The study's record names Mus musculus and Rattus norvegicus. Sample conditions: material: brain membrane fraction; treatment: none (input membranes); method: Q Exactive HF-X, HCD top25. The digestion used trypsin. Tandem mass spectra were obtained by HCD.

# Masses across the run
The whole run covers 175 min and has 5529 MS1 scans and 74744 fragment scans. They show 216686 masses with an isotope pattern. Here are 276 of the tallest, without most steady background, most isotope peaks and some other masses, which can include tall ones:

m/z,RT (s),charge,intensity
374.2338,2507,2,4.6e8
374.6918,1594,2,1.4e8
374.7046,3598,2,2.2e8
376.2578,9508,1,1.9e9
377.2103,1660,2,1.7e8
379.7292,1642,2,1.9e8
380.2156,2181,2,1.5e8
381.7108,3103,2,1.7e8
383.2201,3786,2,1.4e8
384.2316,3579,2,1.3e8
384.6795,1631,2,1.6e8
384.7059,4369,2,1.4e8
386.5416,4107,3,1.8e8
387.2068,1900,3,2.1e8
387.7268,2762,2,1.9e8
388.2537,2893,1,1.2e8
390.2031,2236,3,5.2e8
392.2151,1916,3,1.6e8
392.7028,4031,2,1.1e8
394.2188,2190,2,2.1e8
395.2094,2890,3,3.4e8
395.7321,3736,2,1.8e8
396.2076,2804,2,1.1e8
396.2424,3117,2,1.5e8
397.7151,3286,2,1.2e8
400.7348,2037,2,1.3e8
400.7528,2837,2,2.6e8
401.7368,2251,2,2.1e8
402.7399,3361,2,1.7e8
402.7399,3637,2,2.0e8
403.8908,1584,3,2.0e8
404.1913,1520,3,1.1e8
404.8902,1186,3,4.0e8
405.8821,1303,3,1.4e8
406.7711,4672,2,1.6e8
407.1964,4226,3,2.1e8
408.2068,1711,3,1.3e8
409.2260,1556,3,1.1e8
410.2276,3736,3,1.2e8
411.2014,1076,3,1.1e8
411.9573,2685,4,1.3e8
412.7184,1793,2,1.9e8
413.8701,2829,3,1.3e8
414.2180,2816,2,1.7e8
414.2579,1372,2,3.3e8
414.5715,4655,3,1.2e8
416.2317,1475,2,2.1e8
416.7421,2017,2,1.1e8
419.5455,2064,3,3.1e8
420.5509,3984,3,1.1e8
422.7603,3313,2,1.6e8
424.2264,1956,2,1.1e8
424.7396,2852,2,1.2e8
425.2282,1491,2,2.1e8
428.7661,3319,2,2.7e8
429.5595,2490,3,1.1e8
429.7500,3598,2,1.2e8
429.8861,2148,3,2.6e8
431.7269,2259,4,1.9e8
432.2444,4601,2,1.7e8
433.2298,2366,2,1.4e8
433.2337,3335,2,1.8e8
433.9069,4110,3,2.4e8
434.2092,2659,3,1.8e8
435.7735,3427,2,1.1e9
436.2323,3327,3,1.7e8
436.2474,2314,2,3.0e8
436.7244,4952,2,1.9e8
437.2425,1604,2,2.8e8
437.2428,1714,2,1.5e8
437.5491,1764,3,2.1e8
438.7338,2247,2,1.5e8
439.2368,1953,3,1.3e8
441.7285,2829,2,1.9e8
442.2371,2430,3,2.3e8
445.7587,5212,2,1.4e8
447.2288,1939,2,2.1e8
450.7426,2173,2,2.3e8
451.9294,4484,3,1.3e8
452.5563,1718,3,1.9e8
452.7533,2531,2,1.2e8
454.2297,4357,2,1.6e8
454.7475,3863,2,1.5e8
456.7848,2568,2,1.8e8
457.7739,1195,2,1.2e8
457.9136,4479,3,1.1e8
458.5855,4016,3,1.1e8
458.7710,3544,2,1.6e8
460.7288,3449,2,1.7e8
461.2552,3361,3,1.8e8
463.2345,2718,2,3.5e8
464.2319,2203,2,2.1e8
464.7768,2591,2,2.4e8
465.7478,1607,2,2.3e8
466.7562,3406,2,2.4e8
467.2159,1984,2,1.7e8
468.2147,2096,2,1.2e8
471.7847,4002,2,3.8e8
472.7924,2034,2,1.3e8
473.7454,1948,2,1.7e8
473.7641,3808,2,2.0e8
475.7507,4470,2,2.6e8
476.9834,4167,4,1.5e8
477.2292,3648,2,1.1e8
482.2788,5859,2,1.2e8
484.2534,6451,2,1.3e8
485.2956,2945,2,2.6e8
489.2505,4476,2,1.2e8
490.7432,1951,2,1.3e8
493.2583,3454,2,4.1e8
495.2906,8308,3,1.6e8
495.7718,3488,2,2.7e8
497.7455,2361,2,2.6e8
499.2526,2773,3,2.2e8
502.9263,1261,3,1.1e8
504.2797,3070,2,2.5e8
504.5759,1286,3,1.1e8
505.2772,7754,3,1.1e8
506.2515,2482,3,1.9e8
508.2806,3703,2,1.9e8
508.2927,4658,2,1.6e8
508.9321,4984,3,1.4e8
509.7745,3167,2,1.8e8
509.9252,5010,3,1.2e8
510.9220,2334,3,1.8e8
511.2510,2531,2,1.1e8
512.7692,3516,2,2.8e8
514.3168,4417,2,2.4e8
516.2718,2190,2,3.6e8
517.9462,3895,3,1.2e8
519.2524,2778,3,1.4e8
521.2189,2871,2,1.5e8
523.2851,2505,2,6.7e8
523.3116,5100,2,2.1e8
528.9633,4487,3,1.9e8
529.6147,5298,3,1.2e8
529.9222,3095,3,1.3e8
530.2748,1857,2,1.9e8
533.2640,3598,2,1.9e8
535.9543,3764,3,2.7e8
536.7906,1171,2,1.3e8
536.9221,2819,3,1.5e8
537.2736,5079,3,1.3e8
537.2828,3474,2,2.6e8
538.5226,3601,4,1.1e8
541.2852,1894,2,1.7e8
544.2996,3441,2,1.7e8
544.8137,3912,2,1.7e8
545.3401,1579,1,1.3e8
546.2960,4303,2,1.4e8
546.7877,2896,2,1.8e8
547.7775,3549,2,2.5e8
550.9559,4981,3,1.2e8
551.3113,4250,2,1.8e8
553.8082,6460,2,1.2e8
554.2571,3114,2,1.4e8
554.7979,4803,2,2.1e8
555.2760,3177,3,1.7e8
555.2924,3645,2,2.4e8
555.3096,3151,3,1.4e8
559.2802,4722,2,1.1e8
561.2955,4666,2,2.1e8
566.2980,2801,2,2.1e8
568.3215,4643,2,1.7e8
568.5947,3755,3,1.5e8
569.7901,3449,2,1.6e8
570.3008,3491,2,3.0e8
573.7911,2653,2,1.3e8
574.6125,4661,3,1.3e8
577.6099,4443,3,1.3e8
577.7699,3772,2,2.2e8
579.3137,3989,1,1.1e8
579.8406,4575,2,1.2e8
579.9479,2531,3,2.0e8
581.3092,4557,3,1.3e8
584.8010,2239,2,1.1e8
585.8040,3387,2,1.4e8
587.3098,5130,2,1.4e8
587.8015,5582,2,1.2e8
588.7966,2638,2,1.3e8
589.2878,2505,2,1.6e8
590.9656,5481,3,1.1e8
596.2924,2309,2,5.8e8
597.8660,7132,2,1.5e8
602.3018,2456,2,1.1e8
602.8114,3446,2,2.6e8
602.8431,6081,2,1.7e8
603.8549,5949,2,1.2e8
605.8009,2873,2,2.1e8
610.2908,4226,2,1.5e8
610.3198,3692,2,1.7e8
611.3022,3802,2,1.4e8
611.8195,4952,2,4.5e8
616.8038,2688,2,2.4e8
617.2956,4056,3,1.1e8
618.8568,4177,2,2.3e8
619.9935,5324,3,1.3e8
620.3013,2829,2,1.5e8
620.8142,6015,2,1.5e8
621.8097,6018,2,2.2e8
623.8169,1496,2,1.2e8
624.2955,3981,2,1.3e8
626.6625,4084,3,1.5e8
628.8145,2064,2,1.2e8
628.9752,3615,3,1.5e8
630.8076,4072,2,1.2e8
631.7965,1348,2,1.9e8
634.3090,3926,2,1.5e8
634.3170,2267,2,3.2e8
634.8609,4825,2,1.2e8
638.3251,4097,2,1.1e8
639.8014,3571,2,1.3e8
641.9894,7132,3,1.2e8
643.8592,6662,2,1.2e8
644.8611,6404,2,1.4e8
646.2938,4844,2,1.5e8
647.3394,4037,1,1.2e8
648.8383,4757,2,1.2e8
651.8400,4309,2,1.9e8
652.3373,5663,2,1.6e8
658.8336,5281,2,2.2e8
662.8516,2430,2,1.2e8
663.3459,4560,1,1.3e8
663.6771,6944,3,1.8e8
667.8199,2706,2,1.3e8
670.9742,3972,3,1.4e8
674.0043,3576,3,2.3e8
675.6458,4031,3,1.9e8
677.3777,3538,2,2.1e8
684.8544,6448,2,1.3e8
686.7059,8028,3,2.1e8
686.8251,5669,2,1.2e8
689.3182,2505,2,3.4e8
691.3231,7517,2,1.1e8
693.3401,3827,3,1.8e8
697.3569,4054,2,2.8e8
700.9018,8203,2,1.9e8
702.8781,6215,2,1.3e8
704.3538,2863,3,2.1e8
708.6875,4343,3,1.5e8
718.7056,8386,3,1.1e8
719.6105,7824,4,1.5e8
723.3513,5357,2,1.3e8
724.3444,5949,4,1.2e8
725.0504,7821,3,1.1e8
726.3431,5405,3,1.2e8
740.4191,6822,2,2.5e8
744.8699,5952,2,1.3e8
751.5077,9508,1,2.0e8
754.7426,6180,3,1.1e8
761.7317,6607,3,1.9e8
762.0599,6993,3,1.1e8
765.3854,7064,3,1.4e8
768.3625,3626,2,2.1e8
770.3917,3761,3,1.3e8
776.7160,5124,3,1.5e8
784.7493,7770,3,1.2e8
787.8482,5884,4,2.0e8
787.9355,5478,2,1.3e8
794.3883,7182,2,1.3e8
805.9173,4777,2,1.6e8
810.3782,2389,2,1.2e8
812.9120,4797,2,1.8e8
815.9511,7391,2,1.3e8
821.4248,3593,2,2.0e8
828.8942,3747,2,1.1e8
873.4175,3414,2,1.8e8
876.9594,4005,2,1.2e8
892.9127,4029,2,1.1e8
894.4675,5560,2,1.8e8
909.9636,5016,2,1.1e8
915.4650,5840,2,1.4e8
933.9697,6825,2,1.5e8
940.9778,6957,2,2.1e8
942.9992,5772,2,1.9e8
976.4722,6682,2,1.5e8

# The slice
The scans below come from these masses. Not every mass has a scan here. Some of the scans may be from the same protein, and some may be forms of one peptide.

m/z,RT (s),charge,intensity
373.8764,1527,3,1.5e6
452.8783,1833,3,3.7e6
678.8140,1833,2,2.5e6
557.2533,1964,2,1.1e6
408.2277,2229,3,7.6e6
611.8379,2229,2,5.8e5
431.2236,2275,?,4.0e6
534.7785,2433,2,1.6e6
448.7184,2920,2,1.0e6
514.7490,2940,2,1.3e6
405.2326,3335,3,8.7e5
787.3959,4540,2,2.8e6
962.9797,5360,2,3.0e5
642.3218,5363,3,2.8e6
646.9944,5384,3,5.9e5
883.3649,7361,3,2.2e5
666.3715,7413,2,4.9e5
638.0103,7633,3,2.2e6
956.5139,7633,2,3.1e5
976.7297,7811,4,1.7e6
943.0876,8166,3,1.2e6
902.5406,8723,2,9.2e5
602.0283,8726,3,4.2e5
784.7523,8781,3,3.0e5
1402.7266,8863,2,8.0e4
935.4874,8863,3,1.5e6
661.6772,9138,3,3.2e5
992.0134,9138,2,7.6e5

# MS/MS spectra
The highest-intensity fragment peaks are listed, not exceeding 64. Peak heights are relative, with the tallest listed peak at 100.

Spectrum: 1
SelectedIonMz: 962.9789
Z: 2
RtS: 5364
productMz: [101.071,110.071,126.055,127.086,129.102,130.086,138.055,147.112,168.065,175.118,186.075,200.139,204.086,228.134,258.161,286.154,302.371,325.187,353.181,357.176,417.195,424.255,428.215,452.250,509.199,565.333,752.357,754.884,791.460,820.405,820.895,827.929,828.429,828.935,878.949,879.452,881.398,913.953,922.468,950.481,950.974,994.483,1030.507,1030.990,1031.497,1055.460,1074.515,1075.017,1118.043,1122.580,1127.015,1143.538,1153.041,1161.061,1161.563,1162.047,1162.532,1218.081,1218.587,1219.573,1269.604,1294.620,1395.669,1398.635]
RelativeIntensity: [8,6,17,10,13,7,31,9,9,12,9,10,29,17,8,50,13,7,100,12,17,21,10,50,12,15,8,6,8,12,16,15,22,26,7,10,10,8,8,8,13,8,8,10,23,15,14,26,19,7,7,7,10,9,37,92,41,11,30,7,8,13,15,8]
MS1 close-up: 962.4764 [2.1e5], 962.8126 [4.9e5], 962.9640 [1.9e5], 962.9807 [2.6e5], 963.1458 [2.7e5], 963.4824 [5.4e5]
Fragment matches: 286.154 [b_2+], 417.195 [b_3+], 820.895 [y_15++ isotope], 1395.669 [y_13+], 1294.620 [y_12+], 129.102 [y_1-H2O+], 820.405 [y_15++], 881.398 [y_8+], 200.139 [y_2-H2O+], 147.112 [y_1+], 994.483 [y_9+], 258.161 [a_2+], 752.357 [y_7+], 1122.580 [y_10+], 130.086 [y_1-NH3+], 754.884 [y_14++]
What it could be:
  VWMLTGDKLETATC(+57.02)TAK [0.99]
Protein: Probable phospholipid-transporting ATPase IIA (Atp9a, O70228)

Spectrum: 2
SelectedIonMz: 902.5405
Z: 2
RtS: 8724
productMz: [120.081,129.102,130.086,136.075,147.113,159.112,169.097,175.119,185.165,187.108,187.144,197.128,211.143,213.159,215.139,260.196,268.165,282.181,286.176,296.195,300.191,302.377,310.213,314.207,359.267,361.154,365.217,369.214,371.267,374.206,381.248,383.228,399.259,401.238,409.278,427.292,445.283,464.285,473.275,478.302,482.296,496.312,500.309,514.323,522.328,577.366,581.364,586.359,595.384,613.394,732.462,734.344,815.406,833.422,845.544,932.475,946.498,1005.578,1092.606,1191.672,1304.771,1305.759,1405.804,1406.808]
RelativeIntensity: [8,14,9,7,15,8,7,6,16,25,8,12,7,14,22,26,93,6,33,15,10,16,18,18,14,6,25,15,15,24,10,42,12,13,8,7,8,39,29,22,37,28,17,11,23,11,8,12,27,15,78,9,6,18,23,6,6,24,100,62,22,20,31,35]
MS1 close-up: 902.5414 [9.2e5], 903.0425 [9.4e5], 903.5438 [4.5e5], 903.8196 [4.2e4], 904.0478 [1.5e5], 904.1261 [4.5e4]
Fragment matches: 1092.606 [y_9+], 268.165 [b_3-H2O+], 732.462 [y_6+], 1191.672 [y_10+], 482.296 [b_5-H2O+], 1406.808 [y_12+ isotope], 286.176 [b_3+], 1405.804 [y_12+], 473.275 [internal-PLYV], 595.384 [b_6-H2O+], 260.196 [y_2+], 187.108 [b_2+], 1005.578 [y_8+], 374.206 [internal-PLY], 845.544 [y_7+], 522.328 [y_4+], 215.139 [internal-IT], 1304.771 [y_11+], 1305.759 [y_11+ isotope], 314.207 [internal-VIT], 500.309 [b_5+], 185.165 [internal-VI-CO], 147.113 [y_1+], 613.394 [b_6+], 296.195 [internal-VIT-H2O], 371.267 [a_4+], 359.267 [y_3+], 129.102 [y_1-H2O+], 213.159 [internal-VI], 401.238 [internal-SVIT], 399.259 [b_4+], 586.359 [internal-PLYVL], 197.128 [internal-IT-H2O], 300.191 [internal-SVI], 381.248 [b_4-H2O+], 130.086 [y_1-NH3+], 159.112 [a_2+], 187.144 [internal-IT-CO], 427.292 [internal-VITL], 211.143 [internal-LP], 136.075 [Imm-Y], 169.097 [b_2-H2O+], 282.181 [internal-SVI-H2O], 361.154 [internal-SC(+57.02)L]
What it could be:
  VSVITLVSC(+57.02)LPLYVLK [0.99]
Protein: Probable phospholipid-transporting ATPase IIA (Atp9a, O70228)

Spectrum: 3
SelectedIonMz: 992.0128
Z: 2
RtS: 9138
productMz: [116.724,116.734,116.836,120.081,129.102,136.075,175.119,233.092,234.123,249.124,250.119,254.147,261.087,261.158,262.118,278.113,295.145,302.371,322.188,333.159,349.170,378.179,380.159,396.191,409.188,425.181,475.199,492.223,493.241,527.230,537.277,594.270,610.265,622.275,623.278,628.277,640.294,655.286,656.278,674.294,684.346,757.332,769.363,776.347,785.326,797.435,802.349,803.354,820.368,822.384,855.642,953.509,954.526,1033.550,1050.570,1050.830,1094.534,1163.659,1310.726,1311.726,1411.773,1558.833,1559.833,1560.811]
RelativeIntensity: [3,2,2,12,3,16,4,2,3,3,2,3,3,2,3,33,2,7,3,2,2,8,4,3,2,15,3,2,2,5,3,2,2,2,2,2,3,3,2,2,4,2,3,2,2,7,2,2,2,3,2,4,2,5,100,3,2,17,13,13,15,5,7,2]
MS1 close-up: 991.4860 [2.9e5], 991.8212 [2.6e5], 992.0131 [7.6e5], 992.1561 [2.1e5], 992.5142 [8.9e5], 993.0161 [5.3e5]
Fragment matches: 1050.570 [y_9+], 278.113 [b_2+], 1163.659 [y_10+], 136.075 [Imm-Y], 1411.773 [y_12+], 425.181 [b_3+], 1311.726 [y_11+ isotope], 1310.726 [y_11+], 120.081 [Imm-F], 378.179 [internal-FFT-H2O], 1559.833 [y_13+ isotope], 797.435 [y_6+], 1558.833 [y_13+], 1033.550 [y_9-NH3+], 684.346 [y_5+], 175.119 [y_1+], 953.509 [y_8+], 396.191 [internal-FFT], 262.118 [internal-NF], 249.124 [internal-FT], 261.087 [b_2-NH3+], 655.286 [b_5-H2O+], 322.188 [y_2+], 537.277 [y_4+], 234.123 [internal-NF-CO], 254.147 [internal-PGV], 954.526 [y_8+ isotope], 295.145 [internal-FF], 820.368 [b_6+], 250.119 [a_2+], 261.158 [internal-FL], 803.354 [b_6-H2O+ isotope], 1560.811 [y_13+ 2nd isotope], 802.349 [b_6-H2O+], 656.278 [b_5-NH3+], 409.188 [internal-NFF]
What it could be:
  YNFFTFLPGVLFSQFR [0.99]
Protein: Probable phospholipid-transporting ATPase IIA (Atp9a, O70228)

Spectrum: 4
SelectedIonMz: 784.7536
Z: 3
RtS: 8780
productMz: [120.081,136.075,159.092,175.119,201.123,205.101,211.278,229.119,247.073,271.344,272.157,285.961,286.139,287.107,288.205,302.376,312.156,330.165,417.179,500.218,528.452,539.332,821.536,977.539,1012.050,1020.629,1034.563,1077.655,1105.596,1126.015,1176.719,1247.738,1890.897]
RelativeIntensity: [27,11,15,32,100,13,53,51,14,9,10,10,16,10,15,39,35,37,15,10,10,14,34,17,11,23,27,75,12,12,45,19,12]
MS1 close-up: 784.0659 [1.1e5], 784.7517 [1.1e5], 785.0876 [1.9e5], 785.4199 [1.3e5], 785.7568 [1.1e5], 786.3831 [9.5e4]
Fragment matches: 201.123 [a_2+], 1077.655 [y_10+], 229.119 [b_2+], 1176.719 [y_11+], 330.165 [b_3+], 312.156 [b_3-H2O+], 821.536 [y_7+], 175.119 [y_1+], 1020.629 [y_9+], 286.139 [internal-DGL], 417.179 [internal-MDGL], 288.205 [y_2+], 247.073 [internal-MD], 539.332 [y_10++], 1012.050 [y_19++]
What it could be:
  DLTMDGLMDLAVGAQGHLLLLR [0.90]
Protein: Integrin alpha-M (Itgam, P05555)

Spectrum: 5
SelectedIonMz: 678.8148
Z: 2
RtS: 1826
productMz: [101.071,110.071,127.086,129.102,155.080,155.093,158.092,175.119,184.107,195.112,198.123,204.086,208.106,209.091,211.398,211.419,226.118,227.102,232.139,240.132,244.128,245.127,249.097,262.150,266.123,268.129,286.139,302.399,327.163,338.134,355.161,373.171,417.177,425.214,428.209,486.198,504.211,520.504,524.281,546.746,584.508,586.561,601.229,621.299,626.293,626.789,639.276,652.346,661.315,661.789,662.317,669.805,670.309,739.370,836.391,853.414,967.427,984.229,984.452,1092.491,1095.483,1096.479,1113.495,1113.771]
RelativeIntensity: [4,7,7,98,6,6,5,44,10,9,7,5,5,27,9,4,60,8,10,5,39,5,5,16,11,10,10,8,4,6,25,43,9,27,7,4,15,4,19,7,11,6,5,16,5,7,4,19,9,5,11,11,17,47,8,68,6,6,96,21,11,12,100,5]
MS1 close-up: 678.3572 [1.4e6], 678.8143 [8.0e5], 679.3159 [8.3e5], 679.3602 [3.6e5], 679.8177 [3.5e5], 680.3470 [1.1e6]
Fragment matches: 1113.495 [y_9+], 984.452 [y_8+], 853.414 [y_7+], 226.118 [b_2-H2O+], 739.370 [y_6+], 175.119 [y_1+], 373.171 [b_3+], 244.128 [b_2+], 425.214 [y_3+], 355.161 [b_3-H2O+], 524.281 [y_4+], 652.346 [y_5+], 670.309 [p-H2O++ isotope], 621.299 [y_10++], 262.150 [y_2+], 504.211 [b_4+], 1096.479 [y_9-NH3+], 669.805 [p-H2O++], 1095.483 [b_9+], 417.177 [b_7++], 227.102 [b_2-NH3+], 836.391 [y_7-NH3+], 967.427 [y_8-NH3+], 601.229 [b_5-NH3+], 158.092 [y_1-NH3+], 245.127 [y_2-NH3+], 101.071 [Imm-Q], 486.198 [b_4-H2O+]
What it could be:
  DKEMNSQVYSR [0.99]
Protein: Probable phospholipid-transporting ATPase IIA (Atp9a, O70228)

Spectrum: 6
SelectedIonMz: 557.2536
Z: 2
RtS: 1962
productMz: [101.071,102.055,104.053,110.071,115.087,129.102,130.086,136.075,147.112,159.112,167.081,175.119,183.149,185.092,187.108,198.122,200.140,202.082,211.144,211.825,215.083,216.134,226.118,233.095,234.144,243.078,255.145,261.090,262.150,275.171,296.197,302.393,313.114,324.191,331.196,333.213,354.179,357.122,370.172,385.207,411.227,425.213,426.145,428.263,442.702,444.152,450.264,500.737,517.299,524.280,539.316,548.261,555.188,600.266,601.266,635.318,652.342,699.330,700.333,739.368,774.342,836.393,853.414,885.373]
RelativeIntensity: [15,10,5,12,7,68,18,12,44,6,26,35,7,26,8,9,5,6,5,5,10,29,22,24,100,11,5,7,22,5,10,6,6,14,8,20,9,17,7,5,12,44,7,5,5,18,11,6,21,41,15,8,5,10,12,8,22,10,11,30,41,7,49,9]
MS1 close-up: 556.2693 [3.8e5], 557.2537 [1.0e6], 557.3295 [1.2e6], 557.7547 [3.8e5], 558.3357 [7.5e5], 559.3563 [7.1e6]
Compared with scan 5, the neutral mass is about 243.12 Da lighter. Shared peaks include scan 5's y_1+, y_2+, y_3+, y_4+, y_5+, y_6+ and y_7+. Shifted by that mass: that scan's b_4+ to 261.090 (b_2+ here).
Fragment matches: 853.414 [y_7+], 425.213 [y_3+], 524.280 [y_4+], 175.119 [y_1+], 739.368 [y_6+], 233.095 [a_2+], 262.150 [y_2+], 652.342 [y_5+], 444.152 [b_4-H2O+], 357.122 [b_3-H2O+], 101.071 [Imm-Q], 136.075 [Imm-Y], 243.078 [b_2-H2O+], 102.055 [a_1+], 635.318 [y_5-NH3+], 836.393 [y_7-NH3+], 261.090 [b_2+], 104.053 [Imm-M]
What it could be:
  EMNSQVYSR [0.99]
Protein: Probable phospholipid-transporting ATPase IIA (Atp9a, O70228)

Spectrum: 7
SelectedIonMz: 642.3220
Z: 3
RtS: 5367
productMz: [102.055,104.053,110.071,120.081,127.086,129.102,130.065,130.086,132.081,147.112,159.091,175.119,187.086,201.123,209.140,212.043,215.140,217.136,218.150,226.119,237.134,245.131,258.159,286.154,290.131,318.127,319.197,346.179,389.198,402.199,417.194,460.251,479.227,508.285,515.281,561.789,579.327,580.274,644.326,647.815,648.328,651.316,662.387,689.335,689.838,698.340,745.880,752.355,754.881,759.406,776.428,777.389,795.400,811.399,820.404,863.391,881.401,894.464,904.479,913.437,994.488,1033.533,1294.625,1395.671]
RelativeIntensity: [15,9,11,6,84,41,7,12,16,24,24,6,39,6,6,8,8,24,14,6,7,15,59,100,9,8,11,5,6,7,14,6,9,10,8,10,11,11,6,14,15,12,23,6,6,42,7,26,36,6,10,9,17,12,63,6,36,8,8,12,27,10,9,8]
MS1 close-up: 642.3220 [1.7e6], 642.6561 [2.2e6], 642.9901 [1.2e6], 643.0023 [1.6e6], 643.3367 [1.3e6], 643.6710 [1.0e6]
The same neutral mass as scan 1, in a different charge state and at about the same time. The peaks in common include scan 1's y_1+, y_7+, y_8+, y_9+, y_12+, y_13+, y_14++ and y_15++.
Fragment matches: 286.154 [b_2+], 820.404 [y_15++], 258.159 [a_2+], 698.340 [y_13++], 129.102 [y_1-H2O+], 881.401 [y_8+], 754.881 [y_14++], 994.488 [y_9+], 752.355 [y_7+], 217.136 [internal-ML-CO], 159.091 [Imm-W], 147.112 [y_1+], 102.055 [Imm-E], 648.328 [y_12++ isotope], 245.131 [internal-ML], 417.194 [b_3+], 647.815 [y_12++], 218.150 [y_2+], 811.399 [y_15-H2O++], 913.437 [y_16++], 130.086 [y_1-NH3+], 651.316 [y_6+], 580.274 [y_5+], 319.197 [y_3+], 561.789 [y_10++], 290.131 [internal-WM-CO], 1294.625 [y_12+], 479.227 [y_4+], 104.053 [Imm-M], 318.127 [internal-WM], 215.140 [internal-LT], 1395.671 [y_13+], 745.880 [y_14-H2O++], 402.199 [internal-TGDK], 201.123 [y_2-NH3+], 389.198 [a_3+], 689.838 [y_13-H2O++ isotope], 863.391 [y_8-H2O+], 689.335 [y_13-H2O++], 346.179 [internal-MLT]
What it could be:
  VWMLTGDKLETATC(+57.02)TAK [0.99]
Protein: Probable phospholipid-transporting ATPase IIA (Atp9a, O70228)
Probably co-isolated: HVSIAASEVEQNPASFLK (3+), giving 237.134 [b_2+], 508.285 [b_5+], 579.327 [b_6+], 662.387 [y_6+], 776.428 [y_7+], 795.400 [b_8+], 894.464 [b_9+], 904.479 [y_8+], 1033.533 [y_9+]

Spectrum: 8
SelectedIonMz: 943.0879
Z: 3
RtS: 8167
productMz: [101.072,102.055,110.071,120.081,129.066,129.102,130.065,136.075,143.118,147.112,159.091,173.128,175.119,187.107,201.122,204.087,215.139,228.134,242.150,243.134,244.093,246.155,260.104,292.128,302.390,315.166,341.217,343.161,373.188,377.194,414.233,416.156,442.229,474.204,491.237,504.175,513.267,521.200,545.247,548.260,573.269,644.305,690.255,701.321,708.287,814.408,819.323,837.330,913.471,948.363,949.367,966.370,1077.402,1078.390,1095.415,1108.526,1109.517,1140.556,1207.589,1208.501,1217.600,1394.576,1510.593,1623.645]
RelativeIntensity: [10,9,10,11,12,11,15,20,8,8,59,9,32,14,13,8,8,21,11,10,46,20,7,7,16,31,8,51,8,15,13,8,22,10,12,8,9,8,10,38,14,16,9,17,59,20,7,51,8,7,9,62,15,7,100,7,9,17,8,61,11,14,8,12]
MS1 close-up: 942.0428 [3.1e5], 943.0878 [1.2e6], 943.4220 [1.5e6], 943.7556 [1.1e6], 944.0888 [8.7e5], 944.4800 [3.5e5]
Fragment matches: 1095.415 [y_9+], 966.370 [y_8+], 1208.501 [y_10+], 159.091 [Imm-W], 708.287 [y_6+], 343.161 [b_4+], 837.330 [y_7+], 244.093 [b_3+], 548.260 [y_5+], 175.119 [y_1+], 315.166 [a_4+], 442.229 [b_5+], 228.134 [internal-VQ], 136.075 [Imm-Y], 246.155 [y_2+], 814.408 [b_9+], 701.321 [b_8+], 644.305 [b_7+], 1077.402 [y_9-H2O+], 377.194 [y_3+], 573.269 [b_6+], 1394.576 [y_11+], 414.233 [a_5+], 1623.645 [y_13+], 129.066 [b_2+], 491.237 [y_4+], 242.150 [internal-AGI], 243.134 [internal-LE], 101.072 [a_2+], 474.204 [y_4-NH3+], 102.055 [Imm-E], 949.367 [y_8-H2O+ isotope], 373.188 [internal-MAGI], 416.156 [internal-NDW], 913.471 [b_10+], 215.139 [internal-LE-CO], 341.217 [internal-IVQ], 521.200 [internal-QYND], 1078.390 [y_9-NH3+], 260.104 [internal-MAG], 948.363 [y_8-H2O+], 819.323 [y_7-H2O+], 292.128 [internal-QY]
What it could be:
  GADVVMAGIVQYNDWLEEEC(+57.02)GNMAR [0.99]
Protein: Probable phospholipid-transporting ATPase IIA (Atp9a, O70228)

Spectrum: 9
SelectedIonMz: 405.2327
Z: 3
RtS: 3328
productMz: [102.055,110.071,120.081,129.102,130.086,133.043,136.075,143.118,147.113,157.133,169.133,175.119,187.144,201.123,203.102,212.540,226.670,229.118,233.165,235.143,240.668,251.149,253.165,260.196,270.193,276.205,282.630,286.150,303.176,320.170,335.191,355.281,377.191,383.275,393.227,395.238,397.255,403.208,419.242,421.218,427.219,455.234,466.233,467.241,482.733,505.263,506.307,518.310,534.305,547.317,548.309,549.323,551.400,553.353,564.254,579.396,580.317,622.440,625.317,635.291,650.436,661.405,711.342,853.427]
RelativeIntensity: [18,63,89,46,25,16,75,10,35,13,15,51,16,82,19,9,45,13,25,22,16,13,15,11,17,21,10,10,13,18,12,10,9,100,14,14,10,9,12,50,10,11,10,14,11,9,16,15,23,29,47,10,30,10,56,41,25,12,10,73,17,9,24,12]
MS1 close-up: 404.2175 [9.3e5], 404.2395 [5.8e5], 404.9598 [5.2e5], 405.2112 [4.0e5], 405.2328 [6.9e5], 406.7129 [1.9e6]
Fragment matches: 383.275 [b_3+], 635.291 [y_5+], 564.254 [y_4+], 175.119 [y_1+], 579.396 [b_5+], 551.400 [a_5+], 650.436 [b_6+], 270.193 [b_2+], 240.668 [b_4++], 133.043 [Imm-C(cam)], 253.165 [b_2-NH3+], 303.176 [y_2+], 622.440 [a_6+], 286.150 [y_2-NH3+], 355.281 [a_3+], 282.630 [y_4++]
What it could be:
  LRLPVAC(+57.02)TQR [0.95]
Protein: Probable phospholipid-transporting ATPase IIA (Atp9a, O70228)

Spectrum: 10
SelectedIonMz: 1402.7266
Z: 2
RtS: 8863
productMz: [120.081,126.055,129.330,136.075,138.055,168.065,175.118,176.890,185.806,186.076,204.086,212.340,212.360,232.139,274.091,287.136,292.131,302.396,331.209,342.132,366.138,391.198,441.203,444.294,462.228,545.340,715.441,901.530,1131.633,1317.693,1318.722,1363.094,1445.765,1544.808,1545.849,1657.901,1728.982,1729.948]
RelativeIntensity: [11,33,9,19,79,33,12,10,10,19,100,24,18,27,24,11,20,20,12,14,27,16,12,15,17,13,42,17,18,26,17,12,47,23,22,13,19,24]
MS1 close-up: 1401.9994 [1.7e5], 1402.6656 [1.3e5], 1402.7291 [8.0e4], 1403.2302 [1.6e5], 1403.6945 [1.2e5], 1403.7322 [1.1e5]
Fragment matches: 1445.765 [y_13+], 715.441 [y_7+], 232.139 [y_2+], 1317.693 [y_12+], 1544.808 [y_14+], 136.075 [Imm-Y], 1728.982 [y_16+], 1131.633 [y_11+], 462.228 [b_4+], 901.530 [y_9+], 391.198 [b_3+], 444.294 [y_4+], 342.132 [internal-PDE], 545.340 [y_5+], 1657.901 [y_15+], 441.203 [internal-PDEV], 331.209 [y_3+], 175.118 [y_1+], 287.136 [internal-QAS]
What it could be:
  VYQASSPDEVALVQWTESVGLTLVGR [0.99]
Protein: Probable phospholipid-transporting ATPase IIA (Atp9a, O70228)

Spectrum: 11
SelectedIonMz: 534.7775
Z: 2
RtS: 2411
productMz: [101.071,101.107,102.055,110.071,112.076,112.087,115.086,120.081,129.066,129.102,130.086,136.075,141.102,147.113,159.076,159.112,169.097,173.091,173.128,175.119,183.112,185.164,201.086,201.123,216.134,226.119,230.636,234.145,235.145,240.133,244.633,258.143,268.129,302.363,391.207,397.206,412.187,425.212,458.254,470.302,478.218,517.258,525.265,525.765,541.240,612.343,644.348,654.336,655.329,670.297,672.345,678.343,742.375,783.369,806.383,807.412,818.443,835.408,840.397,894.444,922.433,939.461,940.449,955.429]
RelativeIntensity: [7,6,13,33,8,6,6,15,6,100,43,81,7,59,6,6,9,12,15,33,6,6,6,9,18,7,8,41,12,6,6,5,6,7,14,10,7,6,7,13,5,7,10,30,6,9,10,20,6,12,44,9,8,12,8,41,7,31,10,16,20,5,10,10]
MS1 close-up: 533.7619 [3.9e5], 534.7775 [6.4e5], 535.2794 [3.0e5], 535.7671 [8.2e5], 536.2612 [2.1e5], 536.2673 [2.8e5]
Fragment matches: 129.102 [y_1-H2O+], 136.075 [Imm-Y], 147.113 [y_1+], 672.345 [b_6+], 130.086 [y_1-NH3+], 234.145 [y_2+], 807.412 [a_7+], 835.408 [b_7+], 525.765 [p-H2O++], 654.336 [b_6-H2O+], 922.433 [b_8+], 216.134 [y_2-H2O+], 894.444 [a_8+], 120.081 [Imm-F], 391.207 [b_3+], 235.145 [y_2+ isotope], 397.206 [y_3+], 644.348 [a_6+], 678.343 [y_6+], 655.329 [b_6-H2O+ isotope], 112.087 [Imm-R-NH3], 101.107 [Imm-K], 244.633 [b_4++]
What it could be:
  RFSPPSYSK [0.99]
Protein: Probable phospholipid-transporting ATPase IIA (Atp9a, O70228)

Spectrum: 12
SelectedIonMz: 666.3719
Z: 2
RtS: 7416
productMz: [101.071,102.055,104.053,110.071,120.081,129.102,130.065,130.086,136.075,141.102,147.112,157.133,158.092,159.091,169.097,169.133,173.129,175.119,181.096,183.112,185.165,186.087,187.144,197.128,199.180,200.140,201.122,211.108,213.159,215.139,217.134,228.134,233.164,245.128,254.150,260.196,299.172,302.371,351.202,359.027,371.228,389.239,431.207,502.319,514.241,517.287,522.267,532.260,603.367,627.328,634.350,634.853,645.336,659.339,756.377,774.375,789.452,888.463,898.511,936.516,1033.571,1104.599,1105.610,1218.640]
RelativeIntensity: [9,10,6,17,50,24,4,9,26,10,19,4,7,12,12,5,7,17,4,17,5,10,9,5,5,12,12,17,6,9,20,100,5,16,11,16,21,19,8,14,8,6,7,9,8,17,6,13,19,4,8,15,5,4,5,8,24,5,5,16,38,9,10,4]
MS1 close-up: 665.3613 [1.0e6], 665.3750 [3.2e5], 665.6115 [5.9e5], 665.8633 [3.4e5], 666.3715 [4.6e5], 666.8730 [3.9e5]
Fragment matches: 228.134 [b_2+], 120.081 [Imm-F], 1033.571 [y_8+], 789.452 [y_6+], 129.102 [y_1-H2O+], 299.172 [b_3+], 217.134 [internal-PF-CO], 603.367 [y_5+], 147.112 [y_1+], 517.287 [y_8++], 211.108 [b_2-NH3+], 260.196 [y_2+], 936.516 [y_7+], 245.128 [internal-PF], 532.260 [internal-PFWT], 200.140 [a_2+], 159.091 [Imm-W], 169.097 [internal-AP], 186.087 [internal-NA], 102.055 [Imm-E], 141.102 [internal-AP-CO], 1105.610 [y_9+ isotope], 130.086 [y_1-NH3+], 215.139 [internal-TI], 1104.599 [y_9+], 502.319 [y_4+], 187.144 [internal-TI-CO], 774.375 [internal-PFWTIE], 371.228 [y_3-H2O+], 431.207 [internal-PFW], 158.092 [internal-NA-CO], 389.239 [y_3+], 645.336 [internal-PFWTI], 197.128 [internal-TI-H2O], 1218.640 [y_10+]
What it could be:
  LNAPFWTIELK [0.99]
Protein: Multiple epidermal growth factor-like domains protein 9 (Megf9, Q8BH27)

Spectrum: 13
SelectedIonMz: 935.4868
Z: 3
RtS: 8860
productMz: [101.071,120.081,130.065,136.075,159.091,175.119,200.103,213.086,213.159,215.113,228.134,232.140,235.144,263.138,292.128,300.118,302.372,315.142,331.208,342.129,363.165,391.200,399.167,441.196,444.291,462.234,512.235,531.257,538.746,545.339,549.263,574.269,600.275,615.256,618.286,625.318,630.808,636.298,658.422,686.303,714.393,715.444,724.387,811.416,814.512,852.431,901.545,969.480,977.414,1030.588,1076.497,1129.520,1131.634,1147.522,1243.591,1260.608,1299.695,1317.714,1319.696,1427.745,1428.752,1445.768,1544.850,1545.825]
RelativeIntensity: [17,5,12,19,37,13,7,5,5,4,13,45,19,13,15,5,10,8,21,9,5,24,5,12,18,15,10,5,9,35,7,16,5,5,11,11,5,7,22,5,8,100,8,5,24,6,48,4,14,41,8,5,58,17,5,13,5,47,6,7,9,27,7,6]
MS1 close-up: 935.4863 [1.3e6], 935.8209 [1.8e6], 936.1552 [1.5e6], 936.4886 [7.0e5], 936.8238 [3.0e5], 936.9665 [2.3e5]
The same neutral mass as scan 10, at another charge and at about the same time. The peaks in common include scan 10's y_3+, y_4+, y_5+, y_7+, y_9+, y_11+, y_12+ and y_13+.
Fragment matches: 715.444 [y_7+], 1131.634 [y_11+], 901.545 [y_9+], 1317.714 [y_12+], 232.140 [y_2+], 1030.588 [y_10+], 159.091 [Imm-W], 545.339 [y_5+], 1445.768 [y_13+], 814.512 [y_8+], 391.200 [b_3+], 658.422 [y_6+], 331.208 [y_3+], 235.144 [a_2+], 136.075 [Imm-Y], 444.291 [y_4+], 101.071 [Imm-Q], 1147.522 [b_11+], 462.234 [b_4+], 292.128 [internal-YQ], 977.414 [b_9+], 175.119 [y_1+], 263.138 [b_2+], 228.134 [internal-VQ], 1260.608 [b_12+], 441.196 [internal-PDEV], 618.286 [b_6-H2O+], 625.318 [internal-PDEVAL], 512.235 [internal-PDEVA], 342.129 [internal-PDE], 1428.752 [y_13-NH3+], 315.142 [internal-QW], 1076.497 [b_10+], 549.263 [b_5+], 636.298 [b_6+], 200.103 [internal-QA], 1544.850 [y_14+], 1299.695 [y_12-H2O+], 213.086 [internal-PD], 1129.520 [b_11-H2O+], 531.257 [b_5-H2O+], 213.159 [internal-LV], 300.118 [internal-SPD], 1243.591 [b_12-NH3+], 363.165 [internal-YQA], 215.113 [y_2-NH3+]
What it could be:
  VYQASSPDEVALVQWTESVGLTLVGR [0.99]
Protein: Probable phospholipid-transporting ATPase IIA (Atp9a, O70228)

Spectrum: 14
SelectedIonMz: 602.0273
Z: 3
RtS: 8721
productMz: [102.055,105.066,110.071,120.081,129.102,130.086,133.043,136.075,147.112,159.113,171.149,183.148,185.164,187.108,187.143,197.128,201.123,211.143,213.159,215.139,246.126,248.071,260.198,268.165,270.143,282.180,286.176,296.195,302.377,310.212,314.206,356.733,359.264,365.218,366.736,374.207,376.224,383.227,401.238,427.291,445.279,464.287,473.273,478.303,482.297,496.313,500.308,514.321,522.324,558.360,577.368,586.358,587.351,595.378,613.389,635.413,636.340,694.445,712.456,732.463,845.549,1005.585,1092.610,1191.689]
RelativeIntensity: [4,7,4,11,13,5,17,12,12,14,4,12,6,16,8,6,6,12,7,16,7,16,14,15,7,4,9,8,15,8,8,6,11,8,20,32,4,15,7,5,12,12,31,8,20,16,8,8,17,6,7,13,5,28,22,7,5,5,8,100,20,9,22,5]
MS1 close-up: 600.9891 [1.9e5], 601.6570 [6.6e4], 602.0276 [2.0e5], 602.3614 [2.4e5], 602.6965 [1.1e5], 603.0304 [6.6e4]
Same neutral mass as scan 2, in a different charge state and at about the same time. The peaks in common include scan 2's y_2+, y_3+, y_4+, y_6+, y_7+, y_8+, y_9+ and y_10+.
Fragment matches: 732.463 [y_6+], 374.207 [internal-PLY], 473.273 [internal-PLYV], 595.378 [b_6-H2O+], 1092.610 [y_9+], 613.389 [b_6+], 482.297 [b_5-H2O+], 845.549 [y_7+], 366.736 [y_6++], 133.043 [Imm-C(cam)], 522.324 [y_4+], 215.139 [internal-IT], 187.108 [b_2+], 248.071 [internal-SC(+57.02)], 268.165 [b_3-H2O+], 159.113 [a_2+], 260.198 [y_2+], 586.358 [internal-PLYVL], 129.102 [y_1-H2O+], 147.112 [y_1+], 183.148 [internal-LP-CO], 211.143 [internal-LP], 136.075 [Imm-Y], 359.264 [y_3+], 286.176 [b_3+], 1005.585 [y_8+], 296.195 [internal-VIT-H2O], 712.456 [b_7+], 314.206 [internal-VIT], 187.143 [internal-IT-CO], 500.308 [b_5+], 213.159 [internal-VI], 635.413 [y_5+], 401.238 [internal-SVIT], 197.128 [internal-IT-H2O], 185.164 [internal-VI-CO], 1191.689 [y_10+], 694.445 [b_7-H2O+], 130.086 [y_1-NH3+], 427.291 [internal-VITL], 376.224 [internal-LYV]
What it could be:
  VSVITLVSC(+57.02)LPLYVLK [0.99]
Protein: Probable phospholipid-transporting ATPase IIA (Atp9a, O70228)

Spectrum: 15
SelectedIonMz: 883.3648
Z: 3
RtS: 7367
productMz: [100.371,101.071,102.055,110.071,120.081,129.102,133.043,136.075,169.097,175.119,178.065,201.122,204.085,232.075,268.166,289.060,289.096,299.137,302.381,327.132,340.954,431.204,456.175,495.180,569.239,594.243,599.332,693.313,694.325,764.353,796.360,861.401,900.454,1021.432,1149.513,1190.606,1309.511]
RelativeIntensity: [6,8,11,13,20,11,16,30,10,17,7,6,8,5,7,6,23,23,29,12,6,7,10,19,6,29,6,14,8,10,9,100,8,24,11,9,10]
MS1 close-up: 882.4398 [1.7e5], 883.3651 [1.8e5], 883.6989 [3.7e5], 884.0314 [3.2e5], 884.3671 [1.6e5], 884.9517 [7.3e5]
Fragment matches: 861.401 [y_7+], 136.075 [Imm-Y], 594.243 [y_4+], 1021.432 [y_8+], 289.096 [internal-C(+57.02)Q], 299.137 [a_2+], 120.081 [Imm-F], 495.180 [y_3+], 175.119 [y_1+], 133.043 [Imm-C(cam)], 693.313 [y_5+], 327.132 [b_2+], 102.055 [Imm-E], 456.175 [b_3+], 1309.511 [y_10+], 169.097 [internal-PA], 764.353 [y_6+], 101.071 [Imm-Q], 694.325 [y_5+ isotope], 431.204 [y_7++], 268.166 [internal-PAV], 232.075 [internal-AC(+57.02)]
What it could be:
  YYEYEFMELAC(+57.02)QC(+57.02)PAVVC(+57.02)C(+57.02)R [0.99]
Protein: Probable phospholipid-transporting ATPase IIA (Atp9a, O70228)

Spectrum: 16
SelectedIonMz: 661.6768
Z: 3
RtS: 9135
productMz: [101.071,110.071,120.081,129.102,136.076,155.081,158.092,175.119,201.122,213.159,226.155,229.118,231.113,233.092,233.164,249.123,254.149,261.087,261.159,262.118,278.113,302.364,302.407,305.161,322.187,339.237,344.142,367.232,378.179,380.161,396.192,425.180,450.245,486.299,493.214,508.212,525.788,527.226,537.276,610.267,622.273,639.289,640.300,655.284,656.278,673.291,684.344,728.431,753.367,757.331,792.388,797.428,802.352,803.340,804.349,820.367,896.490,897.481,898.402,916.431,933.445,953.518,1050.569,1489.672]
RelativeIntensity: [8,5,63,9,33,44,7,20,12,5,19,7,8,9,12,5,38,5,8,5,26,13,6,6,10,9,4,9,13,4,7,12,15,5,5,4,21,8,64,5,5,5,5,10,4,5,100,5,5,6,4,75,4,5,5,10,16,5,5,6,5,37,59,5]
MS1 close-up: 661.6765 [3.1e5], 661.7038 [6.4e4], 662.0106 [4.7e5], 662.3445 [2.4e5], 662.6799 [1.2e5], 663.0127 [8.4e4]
The same neutral mass as scan 3, in a different charge state and at about the same time. Shared peaks include that scan's b_6+, y_1+, y_2+, y_4+, y_5+, y_6+, y_8+ and y_9+.
Fragment matches: 684.344 [y_5+], 797.428 [y_6+], 537.276 [y_4+], 120.081 [Imm-F], 1050.569 [y_9+], 155.081 [internal-PG], 254.149 [internal-PGV], 953.518 [y_8+], 136.076 [Imm-Y], 278.113 [b_2+], 525.788 [y_9++], 175.119 [y_1+], 896.490 [y_7+], 450.245 [y_3+], 378.179 [internal-FFT-H2O], 233.164 [internal-FL-CO], 425.180 [b_3+], 322.187 [y_2+], 820.367 [b_6+], 655.284 [b_5-H2O+], 367.232 [internal-LPGV], 261.159 [internal-FL], 101.071 [Imm-Q], 231.113 [internal-FT-H2O], 396.192 [internal-FFT], 158.092 [y_1-NH3+], 305.161 [y_2-NH3+], 262.118 [internal-NF], 261.087 [b_2-NH3+], 249.123 [internal-FT], 673.291 [b_5+], 803.340 [b_6-NH3+], 933.445 [b_7+], 897.481 [y_7+ isotope], 213.159 [internal-VL], 802.352 [b_6-H2O+], 656.278 [b_5-H2O+ isotope]
What it could be:
  YNFFTFLPGVLFSQFR [0.99]
Protein: Probable phospholipid-transporting ATPase IIA (Atp9a, O70228)

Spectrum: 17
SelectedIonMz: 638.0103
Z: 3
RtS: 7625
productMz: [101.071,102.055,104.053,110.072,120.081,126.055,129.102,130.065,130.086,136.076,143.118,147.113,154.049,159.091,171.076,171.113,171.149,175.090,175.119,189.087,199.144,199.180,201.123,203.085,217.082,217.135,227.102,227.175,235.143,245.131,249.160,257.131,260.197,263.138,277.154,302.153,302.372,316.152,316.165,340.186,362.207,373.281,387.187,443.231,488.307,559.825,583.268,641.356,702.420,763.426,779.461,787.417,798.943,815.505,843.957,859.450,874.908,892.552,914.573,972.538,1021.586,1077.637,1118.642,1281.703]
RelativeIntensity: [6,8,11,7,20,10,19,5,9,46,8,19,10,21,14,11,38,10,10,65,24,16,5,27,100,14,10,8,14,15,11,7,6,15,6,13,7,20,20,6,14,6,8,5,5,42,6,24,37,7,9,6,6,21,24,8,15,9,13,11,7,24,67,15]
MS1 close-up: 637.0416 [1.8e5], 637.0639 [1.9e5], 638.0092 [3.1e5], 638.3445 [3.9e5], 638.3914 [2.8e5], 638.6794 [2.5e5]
Fragment matches: 217.082 [b_2+], 1118.642 [y_9+], 189.087 [a_2+], 136.076 [Imm-Y], 559.825 [y_9++], 203.085 [internal-AM], 641.356 [y_10++], 316.165 [internal-AML], 316.152 [b_3+], 129.102 [y_1-H2O+], 147.113 [y_1+], 199.180 [internal-LL-CO], 245.131 [internal-ML], 1281.703 [y_10+], 217.135 [internal-ML-CO], 302.153 [internal-VAM], 104.053 [Imm-M], 249.160 [internal-LY-CO], 171.113 [internal-VA], 227.102 [internal-PE], 175.090 [internal-AM-CO], 892.552 [y_7+], 130.086 [y_1-NH3+], 779.461 [y_6+], 227.175 [internal-LL], 387.187 [b_4+], 102.055 [Imm-E], 143.118 [internal-VA-CO], 763.426 [y_12++], 1021.586 [y_8+], 798.943 [y_13++], 260.197 [y_2+], 340.186 [internal-PEL], 277.154 [internal-LY], 373.281 [y_3+], 488.307 [y_4+]
What it could be:
  SEVAMLYPELYKDLLK [0.99]
Protein: Probable phospholipid-transporting ATPase IIA (Atp9a, O70228)

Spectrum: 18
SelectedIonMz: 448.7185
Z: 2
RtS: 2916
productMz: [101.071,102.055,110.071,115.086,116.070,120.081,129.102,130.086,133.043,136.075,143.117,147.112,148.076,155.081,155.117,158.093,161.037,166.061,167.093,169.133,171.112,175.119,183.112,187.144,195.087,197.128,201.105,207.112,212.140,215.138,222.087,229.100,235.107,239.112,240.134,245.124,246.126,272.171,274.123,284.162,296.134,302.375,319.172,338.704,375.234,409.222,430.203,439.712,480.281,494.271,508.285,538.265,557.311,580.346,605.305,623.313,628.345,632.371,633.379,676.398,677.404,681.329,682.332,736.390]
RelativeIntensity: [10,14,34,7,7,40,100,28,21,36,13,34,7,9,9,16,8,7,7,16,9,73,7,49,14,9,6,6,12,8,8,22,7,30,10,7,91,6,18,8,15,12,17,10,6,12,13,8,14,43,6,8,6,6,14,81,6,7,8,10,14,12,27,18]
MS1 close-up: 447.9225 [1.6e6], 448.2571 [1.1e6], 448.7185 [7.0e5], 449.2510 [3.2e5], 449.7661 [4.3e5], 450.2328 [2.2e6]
Fragment matches: 246.126 [a_2+], 623.313 [y_5+], 175.119 [y_1+], 494.271 [y_4+], 136.075 [Imm-Y], 133.043 [a_1+], 274.123 [b_2+], 158.093 [y_1-NH3+], 102.055 [Imm-E], 605.305 [y_5-H2O+], 439.712 [p-H2O++]
What it could be:
  C(+57.02)LEGYVR [0.98]
Protein: Multiple epidermal growth factor-like domains protein 9 (Megf9, Q8BH27)
Probably co-isolated: THGLEKPVSFVK (3+), giving 147.112 [y_1+], 239.112 [b_2+], 296.134 [b_3+], 409.222 [b_4+], 480.281 [y_4+], 538.265 [b_5+], 676.398 [y_6+]

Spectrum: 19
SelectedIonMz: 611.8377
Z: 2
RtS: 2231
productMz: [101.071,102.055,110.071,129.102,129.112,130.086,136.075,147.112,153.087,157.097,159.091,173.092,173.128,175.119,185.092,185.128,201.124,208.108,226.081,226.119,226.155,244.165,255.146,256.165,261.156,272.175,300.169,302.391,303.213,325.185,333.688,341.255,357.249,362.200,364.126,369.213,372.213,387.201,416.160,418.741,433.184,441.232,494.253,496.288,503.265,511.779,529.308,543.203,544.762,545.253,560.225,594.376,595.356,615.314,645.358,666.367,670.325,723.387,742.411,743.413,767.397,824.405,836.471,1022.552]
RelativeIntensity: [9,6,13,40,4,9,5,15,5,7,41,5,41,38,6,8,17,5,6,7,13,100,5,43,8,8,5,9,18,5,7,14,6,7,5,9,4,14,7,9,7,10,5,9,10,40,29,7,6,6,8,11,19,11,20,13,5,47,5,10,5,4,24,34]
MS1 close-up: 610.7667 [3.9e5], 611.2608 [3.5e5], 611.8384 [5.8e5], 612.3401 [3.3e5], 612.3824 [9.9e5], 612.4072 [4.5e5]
Fragment matches: 723.387 [y_6+], 159.091 [Imm-W], 173.128 [a_2+], 511.779 [y_8++], 175.119 [y_1+], 1022.552 [y_8+], 529.308 [y_4+], 836.471 [y_7+], 303.213 [y_2+], 201.124 [b_2+], 387.201 [b_3+], 110.071 [Imm-H], 666.367 [y_5+], 503.265 [y_8-NH3++], 418.741 [y_7++], 272.175 [internal-WL-CO], 362.200 [y_6++], 333.688 [y_5++], 102.055 [Imm-E], 300.169 [internal-WL], 494.253 [internal-WLGH], 129.112 [Imm-R]
What it could be:
  TVWLGHPEKR [0.99]
Protein: Probable phospholipid-transporting ATPase IIA (Atp9a, O70228)

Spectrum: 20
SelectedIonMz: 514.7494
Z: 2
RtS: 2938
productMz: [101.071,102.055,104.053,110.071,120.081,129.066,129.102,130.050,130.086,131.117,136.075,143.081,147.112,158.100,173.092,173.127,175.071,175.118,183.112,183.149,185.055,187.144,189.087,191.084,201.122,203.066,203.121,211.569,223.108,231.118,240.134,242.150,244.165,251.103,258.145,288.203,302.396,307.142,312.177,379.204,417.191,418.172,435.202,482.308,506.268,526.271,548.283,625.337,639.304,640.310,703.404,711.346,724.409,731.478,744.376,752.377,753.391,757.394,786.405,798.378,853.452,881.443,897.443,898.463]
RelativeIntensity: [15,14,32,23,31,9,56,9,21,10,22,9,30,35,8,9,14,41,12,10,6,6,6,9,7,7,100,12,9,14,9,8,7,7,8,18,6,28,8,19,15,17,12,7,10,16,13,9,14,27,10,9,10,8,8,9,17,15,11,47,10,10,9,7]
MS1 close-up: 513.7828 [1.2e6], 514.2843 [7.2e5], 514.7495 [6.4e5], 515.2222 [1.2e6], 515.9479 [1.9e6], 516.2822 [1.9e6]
Fragment matches: 203.121 [a_2+], 129.102 [y_1-H2O+], 798.378 [y_6+], 104.053 [Imm-M], 147.112 [y_1+], 307.142 [y_2+], 136.075 [Imm-Y], 130.086 [y_1-NH3+], 418.172 [y_3-NH3+], 101.071 [Imm-Q], 417.191 [y_3-H2O+], 231.118 [b_2+], 548.283 [y_4+], 435.202 [y_3+], 897.443 [y_7+], 711.346 [y_5+]
What it could be:
  MVSYIQC(+57.02)K [0.98]
Protein: Ubiquitin carboxyl-terminal hydrolase 7 (Usp7, Q6A4J8)
Probably co-isolated: DSDDEEEVVHVDR (3+), giving 175.118 [y_1+], 203.066 [b_2+], 526.271 [y_4+], 625.337 [y_5+], 724.409 [y_6+], 853.452 [y_7+]

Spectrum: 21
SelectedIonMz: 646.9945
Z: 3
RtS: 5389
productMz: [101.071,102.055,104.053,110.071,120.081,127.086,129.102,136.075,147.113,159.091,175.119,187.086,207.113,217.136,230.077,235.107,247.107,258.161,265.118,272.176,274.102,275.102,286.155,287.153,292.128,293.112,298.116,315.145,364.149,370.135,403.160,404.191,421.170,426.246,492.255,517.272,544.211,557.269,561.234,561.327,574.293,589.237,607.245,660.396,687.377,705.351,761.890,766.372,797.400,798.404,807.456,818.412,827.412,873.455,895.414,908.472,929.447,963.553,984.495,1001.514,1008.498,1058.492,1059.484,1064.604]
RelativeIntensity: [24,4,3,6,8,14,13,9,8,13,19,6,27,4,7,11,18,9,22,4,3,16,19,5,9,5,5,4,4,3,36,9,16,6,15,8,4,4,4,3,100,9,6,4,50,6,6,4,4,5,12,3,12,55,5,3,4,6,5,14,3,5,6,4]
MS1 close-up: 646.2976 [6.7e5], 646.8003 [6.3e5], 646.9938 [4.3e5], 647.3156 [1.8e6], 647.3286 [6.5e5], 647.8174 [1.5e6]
Fragment matches: 286.155 [b_2+], 129.102 [y_1-H2O+], 159.091 [Imm-W], 827.412 [y_15++], 258.161 [a_2+], 147.113 [y_1+], 705.351 [y_13++], 761.890 [y_14++], 895.414 [y_8+], 287.153 [b_2+ isotope], 766.372 [y_7+], 102.055 [Imm-E], 1008.498 [y_9+], 104.053 [Imm-M], 818.412 [y_15-H2O++]
What it could be:
  VWMLTGDKLETATC(+71.04)TAK [0.35]
  something else [0.65]
Protein: Probable phospholipid-transporting ATPase IIA (Atp9a, O70228), if the peptide is right

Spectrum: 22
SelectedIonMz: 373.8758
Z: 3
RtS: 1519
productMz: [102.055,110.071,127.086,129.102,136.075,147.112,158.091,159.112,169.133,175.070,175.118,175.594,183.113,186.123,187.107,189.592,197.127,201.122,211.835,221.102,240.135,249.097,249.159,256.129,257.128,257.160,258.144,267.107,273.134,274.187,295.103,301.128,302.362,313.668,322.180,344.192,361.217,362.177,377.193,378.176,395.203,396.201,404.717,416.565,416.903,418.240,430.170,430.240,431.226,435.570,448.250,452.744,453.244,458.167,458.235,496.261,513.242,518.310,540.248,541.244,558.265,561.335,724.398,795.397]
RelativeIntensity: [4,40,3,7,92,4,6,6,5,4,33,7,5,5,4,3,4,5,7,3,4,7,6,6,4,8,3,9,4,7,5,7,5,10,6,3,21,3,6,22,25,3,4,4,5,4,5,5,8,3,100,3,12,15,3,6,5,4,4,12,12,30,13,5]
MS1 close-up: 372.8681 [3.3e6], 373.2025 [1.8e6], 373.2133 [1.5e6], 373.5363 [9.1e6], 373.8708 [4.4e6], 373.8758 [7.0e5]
Fragment matches: 175.118 [y_1+], 361.217 [y_3+], 257.160 [y_2-NH3+], 129.102 [b_2++], 274.187 [y_2+], 496.261 [y_10++], 158.091 [y_1-NH3+], 273.134 [y_6-NH3++], 418.240 [y_4+], 102.055 [Imm-E], 344.192 [y_3-NH3+]
What it could be:
  KKATEGSGSVR [0.90]
Protein: E3 UFM1-protein ligase 1 (Ufl1, Q8CCJ3)

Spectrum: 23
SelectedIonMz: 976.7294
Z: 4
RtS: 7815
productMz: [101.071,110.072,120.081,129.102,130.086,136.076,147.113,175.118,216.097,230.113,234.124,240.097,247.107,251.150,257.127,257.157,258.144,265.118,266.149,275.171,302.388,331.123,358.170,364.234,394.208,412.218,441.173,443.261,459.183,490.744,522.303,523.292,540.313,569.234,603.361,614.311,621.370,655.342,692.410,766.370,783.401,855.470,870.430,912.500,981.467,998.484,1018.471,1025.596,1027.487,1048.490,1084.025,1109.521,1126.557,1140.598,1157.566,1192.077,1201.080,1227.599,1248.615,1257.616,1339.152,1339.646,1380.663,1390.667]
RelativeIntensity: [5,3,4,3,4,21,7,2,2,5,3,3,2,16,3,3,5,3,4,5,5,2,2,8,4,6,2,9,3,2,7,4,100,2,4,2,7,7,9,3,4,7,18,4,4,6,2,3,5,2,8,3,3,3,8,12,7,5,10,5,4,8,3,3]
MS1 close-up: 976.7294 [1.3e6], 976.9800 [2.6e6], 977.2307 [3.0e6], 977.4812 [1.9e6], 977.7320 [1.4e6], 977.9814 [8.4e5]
Fragment matches: 540.313 [y_5+], 136.076 [Imm-Y], 870.430 [y_8+], 251.150 [b_2+], 1192.077 [b_22-H2O++], 1248.615 [b_23-H2O++], 692.410 [b_7+], 443.261 [y_4+], 364.234 [b_3+], 1339.646 [b_24++ isotope], 1084.025 [b_20++], 1157.566 [b_21++], 621.370 [b_6+], 522.303 [b_5+], 855.470 [b_8+], 1201.080 [b_22++], 655.342 [y_6+], 147.113 [y_1+], 998.484 [y_9+], 1027.487 [b_19++], 258.144 [y_2-NH3+], 230.113 [internal-TQ], 275.171 [y_2+], 101.071 [Imm-Q], 1257.616 [b_23++], 394.208 [internal-PPAQ], 912.500 [b_9+], 1339.152 [b_24++], 783.401 [y_7+], 603.361 [b_6-H2O+], 981.467 [y_9-NH3+], 523.292 [y_5-NH3+], 130.086 [y_1-NH3+], 120.081 [Imm-F], 266.149 [internal-PPA], 257.127 [internal-QQ], 257.157 [y_2-H2O+], 110.072 [Imm-H], 1140.598 [b_11+], 1126.557 [y_10+], 1390.667 [y_12+], 129.102 [y_1-H2O+], 265.118 [internal-YT], 766.370 [y_7-NH3+], 1109.521 [y_10-NH3+], 1380.663 [b_25-H2O++], 459.183 [internal-QSQD], 216.097 [internal-QS], 358.170 [internal-TQQ], 247.107 [internal-YT-H2O], 331.123 [internal-SQD], 1018.471 [b_19-H2O++], 490.744 [y_9-H2O++]
What it could be:
  LHLGTVAYGLDSMDEVQSHIFSIYTQQSQDPPAQK [0.99]
Protein: Probable phospholipid-transporting ATPase IIA (Atp9a, O70228)

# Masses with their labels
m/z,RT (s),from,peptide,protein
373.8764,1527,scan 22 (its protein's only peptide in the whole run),KKATEGSGSVR,Ufl1 (rests on one peptide)
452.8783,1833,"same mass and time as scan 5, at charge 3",DKEMNSQVYSR,Atp9a
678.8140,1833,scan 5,DKEMNSQVYSR,Atp9a
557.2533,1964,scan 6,EMNSQVYSR,Atp9a
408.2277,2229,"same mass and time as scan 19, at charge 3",TVWLGHPEKR,Atp9a
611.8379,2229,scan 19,TVWLGHPEKR,Atp9a
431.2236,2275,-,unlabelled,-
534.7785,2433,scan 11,RFSPPSYSK,Atp9a
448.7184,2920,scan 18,C(+57.02)LEGYVR,Megf9
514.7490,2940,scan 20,MVSYIQC(+57.02)K,Usp7
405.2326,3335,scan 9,LRLPVAC(+57.02)TQR,Atp9a
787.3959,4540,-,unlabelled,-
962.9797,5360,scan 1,VWMLTGDKLETATC(+57.02)TAK,Atp9a
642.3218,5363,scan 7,VWMLTGDKLETATC(+57.02)TAK,Atp9a
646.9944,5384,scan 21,VWMLTGDKLETATC(+71.04)TAK (only a guess),"Atp9a, if the peptide is right"
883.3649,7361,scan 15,YYEYEFMELAC(+57.02)QC(+57.02)PAVVC(+57.02)C(+57.02)R,Atp9a
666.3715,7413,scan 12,LNAPFWTIELK,Megf9
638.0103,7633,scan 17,SEVAMLYPELYKDLLK,Atp9a
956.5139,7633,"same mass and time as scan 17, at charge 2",SEVAMLYPELYKDLLK,Atp9a
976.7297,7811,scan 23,LHLGTVAYGLDSMDEVQSHIFSIYTQQSQDPPAQK,Atp9a
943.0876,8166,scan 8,GADVVMAGIVQYNDWLEEEC(+57.02)GNMAR,Atp9a
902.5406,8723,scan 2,VSVITLVSC(+57.02)LPLYVLK,Atp9a
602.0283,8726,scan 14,VSVITLVSC(+57.02)LPLYVLK,Atp9a
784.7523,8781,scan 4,DLTMDGLMDLAVGAQGHLLLLR,Itgam
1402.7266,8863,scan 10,VYQASSPDEVALVQWTESVGLTLVGR,Atp9a
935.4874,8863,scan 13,VYQASSPDEVALVQWTESVGLTLVGR,Atp9a
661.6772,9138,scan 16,YNFFTFLPGVLFSQFR,Atp9a
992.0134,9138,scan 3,YNFFTFLPGVLFSQFR,Atp9a

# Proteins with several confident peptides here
- Scans 1, 2, 3, 5, 6, 7, 8, 9, 10, 11, 13, 14, 15, 16, 17, 19 and 23: 13 peptides of Probable phospholipid-transporting ATPase IIA (Atp9a, O70228). These scans cover residues 40-49, 63-78, 131-141, 200-209, 406-440, 494-519, 569-593, 673-689, 740-759, 900-915, 1016-1031 and 1036-1044 of its 1047 residues. Scan 21 may belong here too.
- Scans 12 and 18: 2 peptides of Multiple epidermal growth factor-like domains protein 9 (Megf9, Q8BH27). These scans cover residues 435-441 and 544-554 of its 600 residues.